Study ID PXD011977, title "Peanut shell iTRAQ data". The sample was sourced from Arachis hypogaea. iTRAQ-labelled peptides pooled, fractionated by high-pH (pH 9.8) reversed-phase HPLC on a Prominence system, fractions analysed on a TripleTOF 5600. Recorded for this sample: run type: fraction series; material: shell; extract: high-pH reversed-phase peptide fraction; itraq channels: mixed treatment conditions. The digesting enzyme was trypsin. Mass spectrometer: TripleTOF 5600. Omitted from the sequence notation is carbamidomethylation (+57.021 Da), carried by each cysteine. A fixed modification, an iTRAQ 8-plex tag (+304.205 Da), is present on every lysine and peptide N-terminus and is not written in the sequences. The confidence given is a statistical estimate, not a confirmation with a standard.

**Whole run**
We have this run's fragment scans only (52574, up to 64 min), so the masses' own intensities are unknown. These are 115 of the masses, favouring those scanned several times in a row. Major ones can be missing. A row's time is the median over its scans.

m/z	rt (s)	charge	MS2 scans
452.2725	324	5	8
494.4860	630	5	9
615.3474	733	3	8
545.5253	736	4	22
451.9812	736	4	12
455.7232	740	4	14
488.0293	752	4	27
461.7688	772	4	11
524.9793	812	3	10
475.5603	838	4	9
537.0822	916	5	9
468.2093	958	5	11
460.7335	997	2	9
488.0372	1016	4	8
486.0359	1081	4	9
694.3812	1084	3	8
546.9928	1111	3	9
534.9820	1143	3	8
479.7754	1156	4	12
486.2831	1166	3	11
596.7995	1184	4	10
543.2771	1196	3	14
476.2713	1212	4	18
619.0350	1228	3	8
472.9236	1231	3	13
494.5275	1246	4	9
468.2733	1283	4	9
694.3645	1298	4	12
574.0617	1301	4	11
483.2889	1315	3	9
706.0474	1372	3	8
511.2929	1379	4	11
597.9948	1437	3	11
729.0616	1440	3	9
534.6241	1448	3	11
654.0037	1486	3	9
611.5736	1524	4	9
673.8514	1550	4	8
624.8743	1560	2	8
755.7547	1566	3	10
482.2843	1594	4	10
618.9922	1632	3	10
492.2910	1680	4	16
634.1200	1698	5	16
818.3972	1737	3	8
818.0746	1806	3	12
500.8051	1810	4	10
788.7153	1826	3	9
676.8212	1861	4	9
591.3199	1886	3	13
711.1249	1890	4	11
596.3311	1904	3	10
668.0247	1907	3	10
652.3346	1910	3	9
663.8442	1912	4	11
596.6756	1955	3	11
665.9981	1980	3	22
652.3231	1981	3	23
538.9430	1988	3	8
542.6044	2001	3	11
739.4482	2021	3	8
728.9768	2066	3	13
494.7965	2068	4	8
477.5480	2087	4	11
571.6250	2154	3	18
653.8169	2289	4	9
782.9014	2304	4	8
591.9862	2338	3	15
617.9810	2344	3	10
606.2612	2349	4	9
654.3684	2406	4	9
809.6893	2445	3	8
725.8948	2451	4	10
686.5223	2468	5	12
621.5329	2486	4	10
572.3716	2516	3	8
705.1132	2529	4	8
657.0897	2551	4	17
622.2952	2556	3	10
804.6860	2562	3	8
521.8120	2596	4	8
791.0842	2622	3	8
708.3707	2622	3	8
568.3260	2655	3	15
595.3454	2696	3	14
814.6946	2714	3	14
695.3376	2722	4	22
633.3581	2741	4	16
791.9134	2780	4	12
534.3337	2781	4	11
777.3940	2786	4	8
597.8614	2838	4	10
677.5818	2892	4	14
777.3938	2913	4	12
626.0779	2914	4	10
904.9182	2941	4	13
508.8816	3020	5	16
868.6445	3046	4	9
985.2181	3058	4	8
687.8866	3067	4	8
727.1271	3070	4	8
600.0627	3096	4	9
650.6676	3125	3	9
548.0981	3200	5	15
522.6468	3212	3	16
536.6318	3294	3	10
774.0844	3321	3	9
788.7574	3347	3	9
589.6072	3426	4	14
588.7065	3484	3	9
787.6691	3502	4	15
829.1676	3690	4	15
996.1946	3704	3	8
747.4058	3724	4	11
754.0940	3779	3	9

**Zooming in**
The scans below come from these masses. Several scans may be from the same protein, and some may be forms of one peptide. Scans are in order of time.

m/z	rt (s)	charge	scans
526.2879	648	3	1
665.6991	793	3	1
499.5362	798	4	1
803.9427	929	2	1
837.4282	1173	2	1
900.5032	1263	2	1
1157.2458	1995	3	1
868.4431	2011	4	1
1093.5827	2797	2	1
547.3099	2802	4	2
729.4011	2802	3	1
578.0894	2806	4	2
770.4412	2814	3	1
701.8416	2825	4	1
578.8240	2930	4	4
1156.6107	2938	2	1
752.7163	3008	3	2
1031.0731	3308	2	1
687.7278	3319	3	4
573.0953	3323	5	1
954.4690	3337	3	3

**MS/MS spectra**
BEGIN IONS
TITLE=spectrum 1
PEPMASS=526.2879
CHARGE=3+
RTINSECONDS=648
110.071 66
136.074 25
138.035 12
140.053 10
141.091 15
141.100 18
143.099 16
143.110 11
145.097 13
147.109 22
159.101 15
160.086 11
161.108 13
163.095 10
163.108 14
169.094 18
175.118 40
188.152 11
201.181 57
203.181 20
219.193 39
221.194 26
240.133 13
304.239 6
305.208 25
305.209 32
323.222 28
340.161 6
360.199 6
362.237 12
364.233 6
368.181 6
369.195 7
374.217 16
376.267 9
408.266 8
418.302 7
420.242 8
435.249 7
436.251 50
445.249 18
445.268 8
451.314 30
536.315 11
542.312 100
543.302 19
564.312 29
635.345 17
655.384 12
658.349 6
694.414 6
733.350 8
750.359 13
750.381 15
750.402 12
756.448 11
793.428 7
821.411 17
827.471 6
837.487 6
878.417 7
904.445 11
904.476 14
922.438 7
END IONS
Likeliest peptide: MQADATLPAAQR
ID confidence: 0.99
Protein: Mitochondrial dicarboxylate/tricarboxylate transporter DTC (Ahy_B10g106520, A0A444XBQ4)
Matched peaks: y1+ = 175.12, int PAA = 240.13, y3+ = 374.22, a1+ = 408.27, b1+ = 436.25, y4+ = 445.25, a2+ = 536.32, y5+ = 542.31, b2+ = 564.31, b3+ = 635.35, y6+ = 655.38, b4-NH3+ = 733.35, b4+ = 750.38, y7+ = 756.45, b5+ = 821.41, y8+ = 827.47, b6-H2O+ = 904.45

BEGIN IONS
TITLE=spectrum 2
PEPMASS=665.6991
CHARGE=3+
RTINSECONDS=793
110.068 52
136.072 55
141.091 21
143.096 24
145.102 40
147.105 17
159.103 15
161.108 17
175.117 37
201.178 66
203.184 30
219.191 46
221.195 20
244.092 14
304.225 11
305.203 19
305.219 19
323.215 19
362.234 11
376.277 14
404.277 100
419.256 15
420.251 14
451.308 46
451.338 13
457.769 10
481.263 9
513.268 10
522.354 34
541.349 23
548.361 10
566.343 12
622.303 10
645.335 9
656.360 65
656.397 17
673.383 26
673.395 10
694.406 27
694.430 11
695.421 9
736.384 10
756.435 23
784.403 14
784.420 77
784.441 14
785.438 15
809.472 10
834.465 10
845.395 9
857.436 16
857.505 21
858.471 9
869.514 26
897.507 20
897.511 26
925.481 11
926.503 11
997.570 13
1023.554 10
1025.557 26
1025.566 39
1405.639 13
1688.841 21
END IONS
Likeliest peptide: VHDQIQLYGDAK
ID confidence: 0.99
Protein: Lysosomal beta A mannosidase (Ahy_B06g081053, A0A444YK12)
Matched peaks: int GDA = 244.09, b1+ = 404.28, y2+ = 522.35, b2+ = 541.35, b3+ = 656.36, y4+ = 694.41, b4+ = 784.42, a5+ = 869.51, b5+ = 897.51, a6+ = 997.57, b6+ = 1025.57

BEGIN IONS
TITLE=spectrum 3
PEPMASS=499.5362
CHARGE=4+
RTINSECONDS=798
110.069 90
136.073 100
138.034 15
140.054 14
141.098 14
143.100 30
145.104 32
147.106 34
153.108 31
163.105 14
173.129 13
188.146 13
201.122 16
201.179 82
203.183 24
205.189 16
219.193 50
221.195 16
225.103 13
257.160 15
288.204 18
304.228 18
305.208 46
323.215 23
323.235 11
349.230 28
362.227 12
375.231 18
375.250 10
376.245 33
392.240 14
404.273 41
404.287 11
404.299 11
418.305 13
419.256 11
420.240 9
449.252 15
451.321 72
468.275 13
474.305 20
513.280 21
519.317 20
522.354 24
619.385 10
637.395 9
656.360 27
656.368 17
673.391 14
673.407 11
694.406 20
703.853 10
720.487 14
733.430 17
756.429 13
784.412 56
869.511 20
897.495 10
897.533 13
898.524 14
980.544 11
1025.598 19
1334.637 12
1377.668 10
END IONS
The same neutral mass as scan 2, in a different charge state and at about the same time. Recurring here: scan 2's b1+, b3+, b4+, b5+, y2+ and y4+.
Likeliest peptide: VHDQIQLYGDAK
ID confidence: 0.99
Protein: Lysosomal beta A mannosidase (Ahy_B06g081053, A0A444YK12)
Matched peaks: imm. H = 110.07, b1+ = 404.29, y5-H2O++ = 420.24, b5++ = 449.25, y1+ = 451.32, b6++ = 513.28, y2+ = 522.35, y3+ = 637.40, b3+ = 656.37, y4+ = 694.41, a4+ = 756.43, b4+ = 784.41, a5+ = 869.51, b5+ = 897.50

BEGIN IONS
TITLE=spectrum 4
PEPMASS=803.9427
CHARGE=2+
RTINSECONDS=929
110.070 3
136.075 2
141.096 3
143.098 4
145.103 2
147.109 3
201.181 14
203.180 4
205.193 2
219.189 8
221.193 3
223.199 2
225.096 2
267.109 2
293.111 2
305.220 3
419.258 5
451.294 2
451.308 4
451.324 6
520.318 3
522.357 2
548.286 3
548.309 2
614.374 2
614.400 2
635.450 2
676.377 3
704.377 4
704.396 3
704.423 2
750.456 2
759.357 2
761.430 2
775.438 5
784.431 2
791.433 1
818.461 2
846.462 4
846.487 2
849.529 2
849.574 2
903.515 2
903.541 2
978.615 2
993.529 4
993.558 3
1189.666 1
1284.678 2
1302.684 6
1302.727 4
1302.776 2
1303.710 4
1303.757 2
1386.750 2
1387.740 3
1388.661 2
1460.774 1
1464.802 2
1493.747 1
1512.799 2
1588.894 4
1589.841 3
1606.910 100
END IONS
Likeliest peptide: NEGVAAFYK
ID confidence: 0.90
Protein: Mitochondrial dicarboxylate/tricarboxylate transporter DTC (Ahy_B10g106520, A0A444XBQ4)
Matched peaks: imm. Y = 136.08, b1+ = 419.26, y1+ = 451.32, b2+ = 548.31, y2+ = 614.37, b4+ = 704.40, b5+ = 775.44, b6+ = 846.46, y5+ = 903.52, b7+ = 993.53, p+ = 1606.91

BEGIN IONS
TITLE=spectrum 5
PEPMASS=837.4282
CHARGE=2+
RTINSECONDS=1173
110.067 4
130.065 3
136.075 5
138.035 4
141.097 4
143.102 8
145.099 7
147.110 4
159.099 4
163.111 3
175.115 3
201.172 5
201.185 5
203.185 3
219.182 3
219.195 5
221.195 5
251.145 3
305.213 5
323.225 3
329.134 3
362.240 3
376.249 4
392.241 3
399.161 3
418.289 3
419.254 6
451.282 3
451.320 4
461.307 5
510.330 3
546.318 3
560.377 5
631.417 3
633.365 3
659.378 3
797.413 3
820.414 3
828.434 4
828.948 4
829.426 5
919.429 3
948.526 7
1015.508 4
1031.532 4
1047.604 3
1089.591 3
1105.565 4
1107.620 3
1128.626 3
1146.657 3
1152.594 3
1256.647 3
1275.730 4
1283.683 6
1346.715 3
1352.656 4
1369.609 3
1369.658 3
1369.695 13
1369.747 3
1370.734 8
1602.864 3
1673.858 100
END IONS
Likeliest peptide: NYTNAFHALYR
ID confidence: 0.90
Protein: Mitochondrial dicarboxylate/tricarboxylate transporter DTC (Ahy_B10g106520, A0A444XBQ4)
Matched peaks: imm. Y = 136.08, tag ion = 305.21, b1+ = 419.25, b4+ = 797.41, p-H2O++ = 828.43, b6+ = 1015.51, b7+ = 1152.59

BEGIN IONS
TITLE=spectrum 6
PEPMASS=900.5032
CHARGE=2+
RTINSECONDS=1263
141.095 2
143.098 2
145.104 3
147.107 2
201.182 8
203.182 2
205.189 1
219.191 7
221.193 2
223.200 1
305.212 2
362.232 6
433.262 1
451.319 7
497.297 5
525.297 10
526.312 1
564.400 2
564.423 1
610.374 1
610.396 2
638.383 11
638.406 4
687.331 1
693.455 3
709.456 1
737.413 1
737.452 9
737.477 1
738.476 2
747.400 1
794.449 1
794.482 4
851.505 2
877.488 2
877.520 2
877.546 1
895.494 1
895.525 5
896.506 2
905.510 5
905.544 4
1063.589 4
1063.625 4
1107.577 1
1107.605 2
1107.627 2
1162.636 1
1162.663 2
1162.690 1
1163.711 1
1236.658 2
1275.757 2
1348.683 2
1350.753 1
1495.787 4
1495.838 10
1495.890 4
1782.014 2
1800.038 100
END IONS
Likeliest peptide: GYLVGTPDELK
ID confidence: 0.99
Protein: 2-hydroxyacyl-CoA lyase (Ahy_B05g074426, A0A444YYV3)
Matched peaks: tag ion = 305.21, b1+ = 362.23, y1+ = 451.32, a2+ = 497.30, b2+ = 525.30, y2+ = 564.40, a3+ = 610.40, b3+ = 638.38, y3+ = 693.46, a4+ = 709.46, b4+ = 737.45, b5+ = 794.48, b6-H2O+ = 877.52, b6+ = 895.53, y5+ = 905.51, y7+ = 1063.59, b8+ = 1107.61, y8+ = 1162.66, b9+ = 1236.66, y9+ = 1275.76, p+ = 1800.04

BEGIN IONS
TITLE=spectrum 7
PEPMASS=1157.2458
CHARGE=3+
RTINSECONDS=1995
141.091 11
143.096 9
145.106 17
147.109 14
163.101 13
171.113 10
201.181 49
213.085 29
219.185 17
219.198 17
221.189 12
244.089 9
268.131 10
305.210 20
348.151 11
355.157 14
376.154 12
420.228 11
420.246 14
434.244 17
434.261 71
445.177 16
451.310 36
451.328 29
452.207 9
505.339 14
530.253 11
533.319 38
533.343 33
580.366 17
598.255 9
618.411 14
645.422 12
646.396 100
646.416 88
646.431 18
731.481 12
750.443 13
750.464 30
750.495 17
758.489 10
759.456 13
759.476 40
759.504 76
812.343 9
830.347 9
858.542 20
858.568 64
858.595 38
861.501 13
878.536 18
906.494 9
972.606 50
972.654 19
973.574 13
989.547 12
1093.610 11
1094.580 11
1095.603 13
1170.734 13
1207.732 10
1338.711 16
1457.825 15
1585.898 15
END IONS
Likeliest peptide: EVLIVNPTSSNQVDPDYSLSQEGLEK
ID confidence: 0.90
Protein: ACT domain-containing protein (Ahy_B03g068763, A0A445AAT5) (or a close relative)
Matched peaks: int PDY = 376.15, b1+ = 434.26, y1+ = 451.31, a2+ = 505.34, b2+ = 533.32, y2+ = 580.37, a3+ = 618.41, b3+ = 646.42, y4+ = 750.46, b4+ = 759.50, b5+ = 858.57, y5-H2O+ = 861.50, b6+ = 972.61, y6-H2O+ = 989.55, y7+ = 1094.58

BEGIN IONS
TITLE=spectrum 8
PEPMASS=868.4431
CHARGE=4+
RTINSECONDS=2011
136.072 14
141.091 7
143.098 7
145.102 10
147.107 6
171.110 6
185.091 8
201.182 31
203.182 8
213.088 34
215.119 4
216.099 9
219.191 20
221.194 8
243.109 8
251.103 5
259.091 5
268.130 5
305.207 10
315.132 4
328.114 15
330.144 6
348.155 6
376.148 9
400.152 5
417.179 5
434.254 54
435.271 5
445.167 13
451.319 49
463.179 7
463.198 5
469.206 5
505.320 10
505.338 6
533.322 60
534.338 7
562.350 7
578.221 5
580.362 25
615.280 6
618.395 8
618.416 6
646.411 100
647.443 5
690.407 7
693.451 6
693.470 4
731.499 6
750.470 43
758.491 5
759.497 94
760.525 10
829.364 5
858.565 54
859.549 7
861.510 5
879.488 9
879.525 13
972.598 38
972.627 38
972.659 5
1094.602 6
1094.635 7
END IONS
Likeliest peptide: EVLIVNPTSSNQVDPDYSLSQEGLEK via the M+1 peak
ID confidence: 0.45
Could also be: EVLIVNPTSSN[Deamidated]QVDPDYSLSQEGLEK, 0.35; EVLIVNPTSSNQ[Deamidated]VDPDYSLSQEGLEK, 0.10
The 1 Da shift has two readings: isotope or deamidation.
Protein: ACT domain-containing protein (Ahy_B03g068763, A0A445AAT5) (or a close relative)
Matched peaks (best match): int DP-CO = 185.09, int DP = 213.09, int SQ = 216.10, int NQ = 243.11, int YS = 251.10, int QEG = 315.13, int DPD = 328.11, int SNQ = 330.14, b1+ = 434.25, y1+ = 451.32, a2+ = 505.32, b2+ = 533.32, y2-H2O+ = 562.35, y2+ = 580.36, int PTSSNQ = 615.28, a3+ = 618.42, b3+ = 646.41, y3+ = 693.45, a4+ = 731.50, y4+ = 750.47, b4+ = 759.50, b5+ = 858.57, y5-H2O+ = 861.51, y5+ = 879.53, b6+ = 972.60, y7+ = 1094.60

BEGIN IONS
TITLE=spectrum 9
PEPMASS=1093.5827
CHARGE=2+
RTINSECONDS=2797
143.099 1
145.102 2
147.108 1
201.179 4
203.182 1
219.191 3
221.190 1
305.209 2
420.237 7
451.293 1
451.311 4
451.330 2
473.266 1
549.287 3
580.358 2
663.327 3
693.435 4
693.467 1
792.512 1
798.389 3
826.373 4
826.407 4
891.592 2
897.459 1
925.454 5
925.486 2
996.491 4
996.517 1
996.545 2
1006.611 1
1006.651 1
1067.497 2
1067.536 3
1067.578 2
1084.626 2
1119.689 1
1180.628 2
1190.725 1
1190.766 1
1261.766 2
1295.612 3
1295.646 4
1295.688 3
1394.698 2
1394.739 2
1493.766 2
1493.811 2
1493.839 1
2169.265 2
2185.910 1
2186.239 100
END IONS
Likeliest peptide: DENYVAALDVVLEK
ID confidence: 0.99
Protein: ACT domain-containing protein (Ahy_B03g068763, A0A445AAT5)
Matched peaks: tag ion = 305.21, b1+ = 420.24, y1+ = 451.31, b2+ = 549.29, y2+ = 580.36, b3+ = 663.33, y3+ = 693.44, y4+ = 792.51, a4+ = 798.39, b4+ = 826.37, y5+ = 891.59, a5+ = 897.46, b5+ = 925.45, b6+ = 996.49, y6+ = 1006.61, b7+ = 1067.54, p-H2O++ = 1084.63, y7+ = 1119.69, b8+ = 1180.63, y8+ = 1190.73, y9+ = 1261.77, b9+ = 1295.65, b10+ = 1394.70, b11+ = 1493.77

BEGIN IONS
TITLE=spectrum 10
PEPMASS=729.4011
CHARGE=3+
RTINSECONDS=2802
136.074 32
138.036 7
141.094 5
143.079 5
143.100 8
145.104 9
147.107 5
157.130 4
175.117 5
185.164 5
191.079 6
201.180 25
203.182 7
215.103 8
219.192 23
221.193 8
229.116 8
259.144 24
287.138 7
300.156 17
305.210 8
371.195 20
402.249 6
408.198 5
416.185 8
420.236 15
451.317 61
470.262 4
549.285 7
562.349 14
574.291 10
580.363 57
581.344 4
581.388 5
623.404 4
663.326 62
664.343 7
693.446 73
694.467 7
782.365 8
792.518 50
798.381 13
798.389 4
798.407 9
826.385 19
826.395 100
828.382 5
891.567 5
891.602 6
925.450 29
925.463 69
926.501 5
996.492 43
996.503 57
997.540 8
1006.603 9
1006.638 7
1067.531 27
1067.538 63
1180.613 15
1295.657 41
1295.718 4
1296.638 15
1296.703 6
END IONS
The same neutral mass as scan 9, at another charge and at about the same time. Shared peaks include scan 9's b7+, b8+, b9+, y1+, y2+, y3+, y4+ and y6+.
Likeliest peptide: DENYVAALDVVLEK
ID confidence: 0.99
Protein: ACT domain-containing protein (Ahy_B03g068763, A0A445AAT5)
Matched peaks: imm. Y = 136.07, int DV = 215.10, int ALD = 300.16, tag ion = 305.21, int AALD = 371.20, b1+ = 420.24, y1+ = 451.32, b2+ = 549.29, y2-H2O+ = 562.35, y2+ = 580.36, b3+ = 663.33, y3+ = 693.45, y4+ = 792.52, a4+ = 798.39, b4+ = 826.39, y5+ = 891.57, b5+ = 925.46, b6+ = 996.49, y6+ = 1006.60, b7+ = 1067.53, b8+ = 1180.61, b9+ = 1295.66

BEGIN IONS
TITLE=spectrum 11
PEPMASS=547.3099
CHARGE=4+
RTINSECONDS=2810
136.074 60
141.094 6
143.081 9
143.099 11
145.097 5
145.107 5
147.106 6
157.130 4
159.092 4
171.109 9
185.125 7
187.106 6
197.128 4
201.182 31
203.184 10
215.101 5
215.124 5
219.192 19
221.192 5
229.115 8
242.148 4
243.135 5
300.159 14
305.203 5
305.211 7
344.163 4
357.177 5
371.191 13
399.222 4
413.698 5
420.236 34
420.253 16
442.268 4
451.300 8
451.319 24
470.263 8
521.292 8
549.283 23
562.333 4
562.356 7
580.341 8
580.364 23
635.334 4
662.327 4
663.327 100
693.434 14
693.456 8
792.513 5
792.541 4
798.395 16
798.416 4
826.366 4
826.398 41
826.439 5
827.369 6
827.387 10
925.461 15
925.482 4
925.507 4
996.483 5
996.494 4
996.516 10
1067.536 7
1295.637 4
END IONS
Same neutral mass as scan 10, at another charge and at about the same time. Recurring here: that scan's b5+, b6+, b7+, b9+, y1+, y2+, y3+ and y4+.
Likeliest peptide: DENYVAALDVVLEK
ID confidence: 0.99
Protein: ACT domain-containing protein (Ahy_B03g068763, A0A445AAT5)
Matched peaks: imm. Y = 136.07, int AA = 143.08, int LE = 243.14, int ALD = 300.16, tag ion = 305.21, int AALD = 371.19, int ALDV = 399.22, b1+ = 420.24, y1+ = 451.32, a2+ = 521.29, b2+ = 549.28, y2-H2O+ = 562.36, y2+ = 580.36, a3+ = 635.33, b3+ = 663.33, y3+ = 693.46, y4+ = 792.51, a4+ = 798.40, b4+ = 826.40, b5+ = 925.46, b6+ = 996.49, b7+ = 1067.54, b9+ = 1295.64

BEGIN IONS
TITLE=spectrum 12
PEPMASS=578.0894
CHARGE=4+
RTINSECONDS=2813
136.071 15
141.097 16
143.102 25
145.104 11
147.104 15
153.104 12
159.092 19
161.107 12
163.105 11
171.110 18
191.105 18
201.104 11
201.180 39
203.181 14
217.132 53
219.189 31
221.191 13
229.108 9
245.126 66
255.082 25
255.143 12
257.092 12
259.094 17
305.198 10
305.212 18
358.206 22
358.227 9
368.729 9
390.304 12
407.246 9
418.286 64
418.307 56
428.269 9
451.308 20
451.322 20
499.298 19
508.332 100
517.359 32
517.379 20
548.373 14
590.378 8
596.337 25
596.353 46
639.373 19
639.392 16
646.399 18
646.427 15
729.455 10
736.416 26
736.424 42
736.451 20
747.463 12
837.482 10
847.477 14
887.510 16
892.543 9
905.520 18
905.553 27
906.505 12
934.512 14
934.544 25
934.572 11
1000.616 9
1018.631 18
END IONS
Likeliest peptide: LVETTGIPFLPTPMGK
ID confidence: 0.99
Protein: 2-hydroxyacyl-CoA lyase (Ahy_B05g074426, A0A444YYV3)
Matched peaks: tag ion = 305.21, a1+ = 390.30, b1+ = 418.29, y1+ = 451.32, y2+ = 508.33, b2+ = 517.36, y3+ = 639.37, b3+ = 646.40, b4-H2O+ = 729.46, y4+ = 736.42, b4+ = 747.46, y5+ = 837.48, b6-H2O+ = 887.51, b6+ = 905.52, y6+ = 934.54, b7-H2O+ = 1000.62

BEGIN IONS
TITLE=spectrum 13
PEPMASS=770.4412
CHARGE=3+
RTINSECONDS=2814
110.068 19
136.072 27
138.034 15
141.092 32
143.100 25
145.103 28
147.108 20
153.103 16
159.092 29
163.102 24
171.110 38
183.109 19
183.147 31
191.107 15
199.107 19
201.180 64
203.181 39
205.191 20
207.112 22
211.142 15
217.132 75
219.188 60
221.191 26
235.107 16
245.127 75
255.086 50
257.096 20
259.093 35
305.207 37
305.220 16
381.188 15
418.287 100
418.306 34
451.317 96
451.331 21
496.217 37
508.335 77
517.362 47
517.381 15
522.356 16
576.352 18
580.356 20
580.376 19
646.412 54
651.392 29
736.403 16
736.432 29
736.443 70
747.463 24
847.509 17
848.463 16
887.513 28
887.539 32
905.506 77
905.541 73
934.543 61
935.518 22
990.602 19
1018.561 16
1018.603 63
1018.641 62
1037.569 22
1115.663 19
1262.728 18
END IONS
Same neutral mass as scan 12, in a different charge state and at about the same time. The peaks in common include scan 12's b2+, b3+, b4+, y1+, y2+, y4+ and y6+.
Likeliest peptide: LVETTGIPFLPTPMGK
ID confidence: 0.99
Protein: 2-hydroxyacyl-CoA lyase (Ahy_B05g074426, A0A444YYV3)
Matched peaks: y1+ = 451.32, y2+ = 508.34, b2+ = 517.36, b3+ = 646.41, y4+ = 736.43, b4+ = 747.46, b6-H2O+ = 887.51, b6+ = 905.54, y6+ = 934.54, b7+ = 1018.60, b8+ = 1115.66, b9+ = 1262.73

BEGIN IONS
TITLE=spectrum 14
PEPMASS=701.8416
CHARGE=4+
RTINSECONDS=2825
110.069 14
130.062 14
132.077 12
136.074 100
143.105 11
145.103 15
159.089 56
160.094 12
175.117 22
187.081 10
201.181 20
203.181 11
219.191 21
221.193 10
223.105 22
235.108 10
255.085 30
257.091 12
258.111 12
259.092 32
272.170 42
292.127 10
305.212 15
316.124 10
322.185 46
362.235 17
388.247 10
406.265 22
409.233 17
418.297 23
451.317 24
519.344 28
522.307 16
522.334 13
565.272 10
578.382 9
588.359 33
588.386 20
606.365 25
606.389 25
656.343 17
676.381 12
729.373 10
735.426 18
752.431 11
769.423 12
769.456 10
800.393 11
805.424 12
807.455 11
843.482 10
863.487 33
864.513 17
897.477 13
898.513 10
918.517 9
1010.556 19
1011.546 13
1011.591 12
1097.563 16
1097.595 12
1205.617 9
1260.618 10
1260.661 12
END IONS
Likeliest peptide: TLSYQEAWEMSYFGANVLHPR via the M+1 peak
ID confidence: 0.95
Protein: ACT domain-containing protein (Ahy_B03g068763, A0A445AAT5)
Matched peaks: imm. H = 110.07, imm. Y = 136.07, y1+ = 175.12, y2+ = 272.17, tag ion = 305.21, b1+ = 406.27, y3+ = 409.23, b2+ = 519.34, y4+ = 522.31, a3+ = 578.38, b3-H2O+ = 588.36, b3+ = 606.37, y6+ = 735.43, y8+ = 863.49, y9+ = 1010.56, b7+ = 1097.56, y11+ = 1260.66

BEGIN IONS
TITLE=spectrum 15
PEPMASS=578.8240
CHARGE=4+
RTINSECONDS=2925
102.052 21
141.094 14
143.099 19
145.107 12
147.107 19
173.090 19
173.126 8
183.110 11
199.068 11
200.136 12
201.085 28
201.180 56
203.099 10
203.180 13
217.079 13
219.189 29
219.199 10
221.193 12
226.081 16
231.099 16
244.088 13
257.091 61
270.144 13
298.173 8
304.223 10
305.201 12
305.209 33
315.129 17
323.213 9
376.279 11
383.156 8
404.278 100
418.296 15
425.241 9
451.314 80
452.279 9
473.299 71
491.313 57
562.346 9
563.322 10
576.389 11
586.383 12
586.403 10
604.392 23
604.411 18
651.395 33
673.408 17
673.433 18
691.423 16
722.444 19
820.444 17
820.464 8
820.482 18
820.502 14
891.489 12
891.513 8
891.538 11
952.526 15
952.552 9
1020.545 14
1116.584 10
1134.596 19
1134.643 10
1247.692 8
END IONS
Likeliest peptide: VSLSEAENLITEAAEK
ID confidence: 0.99
Protein: 2-hydroxyacyl-CoA lyase (Ahy_B05g074426, A0A444YYV3)
Matched peaks: int EA-CO = 173.09, int EA = 201.09, int SE = 217.08, int TE = 231.10, tag ion = 305.21, int AEN = 315.13, a1+ = 376.28, b1+ = 404.28, y1+ = 451.31, b2-H2O+ = 473.30, b2+ = 491.31, y2-H2O+ = 562.35, b3-H2O+ = 586.38, b3+ = 604.39, y3+ = 651.40, b4-H2O+ = 673.41, b4+ = 691.42, y4+ = 722.44, b5+ = 820.46, b6+ = 891.51, y6+ = 952.53, b7+ = 1020.55, b8-H2O+ = 1116.58, b8+ = 1134.60, b9+ = 1247.69

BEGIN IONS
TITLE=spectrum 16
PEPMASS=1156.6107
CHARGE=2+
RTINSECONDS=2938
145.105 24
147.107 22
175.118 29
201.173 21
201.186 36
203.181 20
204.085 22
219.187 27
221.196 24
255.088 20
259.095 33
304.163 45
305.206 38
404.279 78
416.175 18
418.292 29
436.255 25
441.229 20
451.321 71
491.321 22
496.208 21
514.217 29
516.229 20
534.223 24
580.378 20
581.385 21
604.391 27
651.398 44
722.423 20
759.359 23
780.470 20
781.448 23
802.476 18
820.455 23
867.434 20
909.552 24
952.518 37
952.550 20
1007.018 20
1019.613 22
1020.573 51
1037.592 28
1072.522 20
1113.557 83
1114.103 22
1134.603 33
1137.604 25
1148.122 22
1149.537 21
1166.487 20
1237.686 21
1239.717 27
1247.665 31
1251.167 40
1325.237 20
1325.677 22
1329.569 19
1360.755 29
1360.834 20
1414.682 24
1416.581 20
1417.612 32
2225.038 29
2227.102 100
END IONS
Same neutral mass as scan 15, at another charge and at about the same time. Shared peaks include that scan's b2+, b3+, b5+, b8+, b9+, y1+, y3+ and y6+.
Likeliest peptide: VSLSEAENLITEAAEK
ID confidence: 0.99
Protein: 2-hydroxyacyl-CoA lyase (Ahy_B05g074426, A0A444YYV3)
Matched peaks: b1+ = 404.28, y1+ = 451.32, b2+ = 491.32, b3+ = 604.39, y3+ = 651.40, y4+ = 722.42, b5-H2O+ = 802.48, b5+ = 820.46, y6+ = 952.52, b8+ = 1134.60, p-NH3++ = 1148.12, b9+ = 1247.67, b10+ = 1360.76

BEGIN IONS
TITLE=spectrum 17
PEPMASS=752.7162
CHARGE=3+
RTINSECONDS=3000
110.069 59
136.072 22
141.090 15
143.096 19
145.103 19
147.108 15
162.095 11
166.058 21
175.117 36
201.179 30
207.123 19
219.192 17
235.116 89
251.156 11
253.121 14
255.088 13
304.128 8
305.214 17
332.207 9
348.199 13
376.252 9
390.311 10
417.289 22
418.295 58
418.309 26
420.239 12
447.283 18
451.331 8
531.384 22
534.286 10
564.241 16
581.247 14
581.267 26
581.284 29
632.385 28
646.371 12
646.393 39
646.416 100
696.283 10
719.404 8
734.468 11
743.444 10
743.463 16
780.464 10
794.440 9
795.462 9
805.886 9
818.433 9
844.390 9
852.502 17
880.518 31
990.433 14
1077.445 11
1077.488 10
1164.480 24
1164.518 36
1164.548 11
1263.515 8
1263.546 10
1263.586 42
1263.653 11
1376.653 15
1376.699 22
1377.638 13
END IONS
Likeliest peptide: IIDPHLVSSFFDNYER
ID confidence: 0.99
Protein: Lysosomal beta A mannosidase (Ahy_B06g081053, A0A444YK12)
Matched peaks: imm. H = 110.07, y1+ = 175.12, tag ion = 305.21, b1+ = 418.30, b2+ = 531.38, y4-NH3+ = 564.24, y4+ = 581.27, b3+ = 646.42, y5+ = 696.28, b4+ = 743.46, y13++ = 805.89, b5+ = 880.52, y7+ = 990.43, y8+ = 1077.45, y9+ = 1164.48, y10+ = 1263.55, y11+ = 1376.65

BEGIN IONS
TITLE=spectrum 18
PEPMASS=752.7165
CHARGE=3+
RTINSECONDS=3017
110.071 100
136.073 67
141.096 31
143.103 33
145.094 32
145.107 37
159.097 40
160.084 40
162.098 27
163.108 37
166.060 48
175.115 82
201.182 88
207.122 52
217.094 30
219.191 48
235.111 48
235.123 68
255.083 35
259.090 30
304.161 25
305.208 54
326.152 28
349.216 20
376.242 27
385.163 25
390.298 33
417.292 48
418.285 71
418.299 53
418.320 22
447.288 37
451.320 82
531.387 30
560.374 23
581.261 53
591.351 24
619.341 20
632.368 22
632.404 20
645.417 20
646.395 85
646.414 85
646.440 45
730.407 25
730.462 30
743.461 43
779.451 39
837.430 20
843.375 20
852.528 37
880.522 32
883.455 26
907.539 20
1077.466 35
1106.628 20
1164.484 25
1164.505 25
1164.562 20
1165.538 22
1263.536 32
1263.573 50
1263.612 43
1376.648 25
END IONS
Same precursor as scan 17 and at about the same time. The peaks in common include scan 17's b3+, b4+, b5+, y4+, y8+, y9+, y10+ and y11+.
Likeliest peptide: IIDPHLVSSFFDNYER
ID confidence: 0.99
Protein: Lysosomal beta A mannosidase (Ahy_B06g081053, A0A444YK12)
Matched peaks: imm. H = 110.07, y2+ = 304.16, a1+ = 390.30, b1+ = 418.30, b2+ = 531.39, y4+ = 581.26, b3+ = 646.41, b4+ = 743.46, y6+ = 843.38, a5+ = 852.53, b5+ = 880.52, y8+ = 1077.47, y9+ = 1164.51, y10+ = 1263.57, y11+ = 1376.65

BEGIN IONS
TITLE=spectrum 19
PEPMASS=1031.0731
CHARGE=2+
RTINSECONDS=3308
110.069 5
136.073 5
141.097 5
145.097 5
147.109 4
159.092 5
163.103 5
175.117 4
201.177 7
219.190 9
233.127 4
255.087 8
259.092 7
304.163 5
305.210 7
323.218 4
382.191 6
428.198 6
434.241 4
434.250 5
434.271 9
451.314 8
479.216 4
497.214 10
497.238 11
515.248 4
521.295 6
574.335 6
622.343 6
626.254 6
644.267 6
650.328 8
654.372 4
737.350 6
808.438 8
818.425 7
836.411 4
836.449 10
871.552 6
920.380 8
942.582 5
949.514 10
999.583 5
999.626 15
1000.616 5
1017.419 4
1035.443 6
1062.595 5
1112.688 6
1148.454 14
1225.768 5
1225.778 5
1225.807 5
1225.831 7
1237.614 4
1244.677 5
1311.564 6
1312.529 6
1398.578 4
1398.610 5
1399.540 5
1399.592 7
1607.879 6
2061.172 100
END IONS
Likeliest peptide: ESESVLLGAAILGAVATR
ID confidence: 0.99
Protein: FGGY carbohydrate kinase domain-containing protein (Ahy_A01g001488, A0A445ENE8)
Matched peaks: y1+ = 175.12, tag ion = 305.21, b1+ = 434.25, b2+ = 521.30, y6+ = 574.34, a3+ = 622.34, b3+ = 650.33, b4+ = 737.35, b5-H2O+ = 818.43, y9+ = 871.55, y10+ = 942.58, b6+ = 949.51, y11+ = 999.58, b7+ = 1062.60, y12+ = 1112.69, y13+ = 1225.77

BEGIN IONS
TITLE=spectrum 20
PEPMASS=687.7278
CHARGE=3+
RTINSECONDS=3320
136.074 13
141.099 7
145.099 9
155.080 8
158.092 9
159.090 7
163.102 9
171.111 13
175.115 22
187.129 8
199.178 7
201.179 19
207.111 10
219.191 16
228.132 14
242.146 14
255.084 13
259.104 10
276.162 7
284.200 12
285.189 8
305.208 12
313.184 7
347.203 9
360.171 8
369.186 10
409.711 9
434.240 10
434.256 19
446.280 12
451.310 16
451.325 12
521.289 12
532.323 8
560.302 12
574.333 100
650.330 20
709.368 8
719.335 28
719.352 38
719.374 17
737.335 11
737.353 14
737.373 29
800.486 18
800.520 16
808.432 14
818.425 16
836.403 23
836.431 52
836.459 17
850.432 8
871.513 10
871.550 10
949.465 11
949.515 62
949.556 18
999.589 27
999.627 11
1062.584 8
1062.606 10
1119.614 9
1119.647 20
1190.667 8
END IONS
Same neutral mass as scan 19, in a different charge state and at about the same time. The peaks in common include scan 19's b3+, b4+, b6+, b7+, y1+, y6+, y9+ and y11+.
Likeliest peptide: ESESVLLGAAILGAVATR
ID confidence: 0.99
Protein: FGGY carbohydrate kinase domain-containing protein (Ahy_A01g001488, A0A445ENE8)
Matched peaks: y1-NH3+ = 158.09, int LG = 171.11, y1+ = 175.12, y2+ = 276.16, int LLG = 284.20, y3+ = 347.20, b1+ = 434.26, y4+ = 446.28, b2+ = 521.29, y6+ = 574.33, b3+ = 650.33, a4+ = 709.37, b4-H2O+ = 719.35, b4+ = 737.35, y8+ = 800.49, a5+ = 808.43, b5-H2O+ = 818.43, b5+ = 836.43, y9+ = 871.55, b6+ = 949.52, y11+ = 999.59, b7+ = 1062.61, b8+ = 1119.61, b9+ = 1190.67

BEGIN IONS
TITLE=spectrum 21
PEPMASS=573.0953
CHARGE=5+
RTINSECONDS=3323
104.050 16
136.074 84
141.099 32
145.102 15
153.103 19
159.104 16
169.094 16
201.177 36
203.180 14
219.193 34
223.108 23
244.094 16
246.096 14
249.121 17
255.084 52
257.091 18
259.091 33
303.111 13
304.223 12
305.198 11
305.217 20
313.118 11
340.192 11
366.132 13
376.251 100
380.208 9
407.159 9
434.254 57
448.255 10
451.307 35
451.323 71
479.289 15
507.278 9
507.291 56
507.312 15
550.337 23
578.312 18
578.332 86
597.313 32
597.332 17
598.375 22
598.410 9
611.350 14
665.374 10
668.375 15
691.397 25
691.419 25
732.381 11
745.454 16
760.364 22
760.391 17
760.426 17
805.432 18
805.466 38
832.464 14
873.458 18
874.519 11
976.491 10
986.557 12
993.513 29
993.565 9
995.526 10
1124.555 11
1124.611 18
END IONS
Likeliest peptide: AMALNMGMLASYDQSVEFFK
ID confidence: 0.99
Protein: Mitochondrial dicarboxylate/tricarboxylate transporter DTC (Ahy_B10g106520, A0A444XBQ4)
Matched peaks: imm. M = 104.05, imm. Y = 136.07, int NMG = 303.11, int SYD = 366.13, b1+ = 376.25, int YDQ = 407.16, y1+ = 451.32, a2+ = 479.29, b2+ = 507.29, a3+ = 550.34, b3+ = 578.33, y2+ = 598.38, b4+ = 691.42, y3+ = 745.45, b5+ = 805.47, b7-NH3+ = 976.49, b7+ = 993.51, b8+ = 1124.56

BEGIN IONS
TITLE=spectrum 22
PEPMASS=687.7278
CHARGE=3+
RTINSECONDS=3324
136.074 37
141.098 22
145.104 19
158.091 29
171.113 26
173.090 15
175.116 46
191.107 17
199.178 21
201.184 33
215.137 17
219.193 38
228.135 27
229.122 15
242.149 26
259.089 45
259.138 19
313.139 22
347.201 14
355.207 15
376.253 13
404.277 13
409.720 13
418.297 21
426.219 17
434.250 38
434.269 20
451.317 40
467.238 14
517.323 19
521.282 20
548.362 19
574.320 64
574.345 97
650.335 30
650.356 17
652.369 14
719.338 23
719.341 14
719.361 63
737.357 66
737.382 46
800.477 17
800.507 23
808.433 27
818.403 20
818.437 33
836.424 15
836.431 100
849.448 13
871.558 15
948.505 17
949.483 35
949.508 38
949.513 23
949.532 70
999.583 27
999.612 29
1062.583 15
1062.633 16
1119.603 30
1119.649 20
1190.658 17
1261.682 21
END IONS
The same precursor as scan 20 and at about the same time. Recurring here: that scan's b6+, b7+, b8+, b9+, y1+, y3+, y6+ and y11+.
Likeliest peptide: ESESVLLGAAILGAVATR
ID confidence: 0.99
Protein: FGGY carbohydrate kinase domain-containing protein (Ahy_A01g001488, A0A445ENE8)
Matched peaks: y1-NH3+ = 158.09, y1+ = 175.12, int LGA = 242.15, y2-NH3+ = 259.14, y3+ = 347.20, b1+ = 434.25, b2+ = 521.28, y6+ = 574.32, b3+ = 650.34, b4-H2O+ = 719.36, b4+ = 737.36, y8+ = 800.51, a5+ = 808.43, b5-H2O+ = 818.40, b5+ = 836.43, b6+ = 949.51, y11+ = 999.58, b7+ = 1062.58, b8+ = 1119.60, b9+ = 1190.66, b10+ = 1261.68

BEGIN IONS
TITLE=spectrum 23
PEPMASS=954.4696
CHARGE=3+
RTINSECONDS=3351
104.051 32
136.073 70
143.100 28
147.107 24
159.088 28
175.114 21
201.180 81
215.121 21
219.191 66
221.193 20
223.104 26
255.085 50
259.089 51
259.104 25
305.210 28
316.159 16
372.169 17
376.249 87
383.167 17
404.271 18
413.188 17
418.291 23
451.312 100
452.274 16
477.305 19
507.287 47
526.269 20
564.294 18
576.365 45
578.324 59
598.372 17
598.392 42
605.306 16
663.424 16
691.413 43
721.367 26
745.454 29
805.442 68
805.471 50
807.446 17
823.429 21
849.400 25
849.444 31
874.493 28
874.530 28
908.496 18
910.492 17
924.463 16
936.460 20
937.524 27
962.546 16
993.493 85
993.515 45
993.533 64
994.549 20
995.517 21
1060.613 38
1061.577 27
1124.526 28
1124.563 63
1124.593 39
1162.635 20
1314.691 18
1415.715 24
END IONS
Same neutral mass as scan 21, at another charge and at about the same time. Recurring here: scan 21's b1+, b2+, b3+, b4+, b7+, b8+, y1+ and y3+.
Likeliest peptide: AMALNMGMLASYDQSVEFFK
ID confidence: 0.99
Protein: Mitochondrial dicarboxylate/tricarboxylate transporter DTC (Ahy_B10g106520, A0A444XBQ4)
Matched peaks: imm. M = 104.05, imm. Y = 136.07, tag ion = 305.21, b1+ = 376.25, y1+ = 451.31, b2+ = 507.29, b3+ = 578.32, y2+ = 598.39, b4+ = 691.41, y3+ = 745.45, b5+ = 805.44, y4+ = 874.49, b7+ = 993.52, y6+ = 1060.61, b8+ = 1124.56

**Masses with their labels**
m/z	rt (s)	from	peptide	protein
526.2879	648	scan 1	MQADATLPAAQR	Mitochondrial dicarboxylate/tricarboxylate transporter DTC (A0A444XBQ4)
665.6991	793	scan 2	VHDQIQLYGDAK	Lysosomal beta A mannosidase (A0A444YK12)
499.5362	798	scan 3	VHDQIQLYGDAK	Lysosomal beta A mannosidase (A0A444YK12)
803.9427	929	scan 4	NEGVAAFYK	Mitochondrial dicarboxylate/tricarboxylate transporter DTC (A0A444XBQ4)
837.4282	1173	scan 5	NYTNAFHALYR	Mitochondrial dicarboxylate/tricarboxylate transporter DTC (A0A444XBQ4)
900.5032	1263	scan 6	GYLVGTPDELK	2-hydroxyacyl-CoA lyase (A0A444YYV3)
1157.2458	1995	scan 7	EVLIVNPTSSNQVDPDYSLSQEGLEK	ACT domain-containing protein (A0A445AAT5) (or a close relative)
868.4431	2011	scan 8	EVLIVNPTSSNQVDPDYSLSQEGLEK via the M+1 peak (uncertain)	ACT domain-containing protein (A0A445AAT5) (or a close relative)
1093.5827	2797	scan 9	DENYVAALDVVLEK	ACT domain-containing protein (A0A445AAT5)
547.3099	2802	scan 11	DENYVAALDVVLEK	ACT domain-containing protein (A0A445AAT5)
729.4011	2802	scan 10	DENYVAALDVVLEK	ACT domain-containing protein (A0A445AAT5)
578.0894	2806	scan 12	LVETTGIPFLPTPMGK	2-hydroxyacyl-CoA lyase (A0A444YYV3)
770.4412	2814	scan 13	LVETTGIPFLPTPMGK	2-hydroxyacyl-CoA lyase (A0A444YYV3)
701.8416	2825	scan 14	TLSYQEAWEMSYFGANVLHPR via the M+1 peak	ACT domain-containing protein (A0A445AAT5)
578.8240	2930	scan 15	VSLSEAENLITEAAEK	2-hydroxyacyl-CoA lyase (A0A444YYV3)
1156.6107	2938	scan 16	VSLSEAENLITEAAEK	2-hydroxyacyl-CoA lyase (A0A444YYV3)
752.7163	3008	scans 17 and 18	IIDPHLVSSFFDNYER	Lysosomal beta A mannosidase (A0A444YK12)
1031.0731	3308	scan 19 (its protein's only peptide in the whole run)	ESESVLLGAAILGAVATR	FGGY carbohydrate kinase domain-containing protein (A0A445ENE8) (rests on one peptide)
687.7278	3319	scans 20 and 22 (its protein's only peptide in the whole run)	ESESVLLGAAILGAVATR	FGGY carbohydrate kinase domain-containing protein (A0A445ENE8) (rests on one peptide)
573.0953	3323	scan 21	AMALNMGMLASYDQSVEFFK	Mitochondrial dicarboxylate/tricarboxylate transporter DTC (A0A444XBQ4)
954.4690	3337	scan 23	AMALNMGMLASYDQSVEFFK	Mitochondrial dicarboxylate/tricarboxylate transporter DTC (A0A444XBQ4)

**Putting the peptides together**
- Scans 1, 4, 5, 21 and 23: 4 peptides of Mitochondrial dicarboxylate/tricarboxylate transporter DTC (Ahy_B10g106520, A0A444XBQ4). These scans cover residues 63-71, 137-148, 150-160 and 181-200 of its 302 residues.
- Scans 2, 3, 17 and 18: 2 peptides of Lysosomal beta A mannosidase (Ahy_B06g081053, A0A444YK12). These scans cover residues 212-227 and 614-625 of its 969 residues.
- Scans 6, 12, 13, 15 and 16: 3 peptides of 2-hydroxyacyl-CoA lyase (Ahy_B05g074426, A0A444YYV3). These scans cover residues 170-185, 237-252 and 526-536 of its 570 residues.
- Scans 7, 8, 9, 10, 11 and 14: 3 peptides of ACT domain-containing protein (Ahy_B03g068763, A0A445AAT5). These scans cover residues 147-160, 251-276 and 349-369 of its 932 residues. 1 of the peptides could also come from a close relative.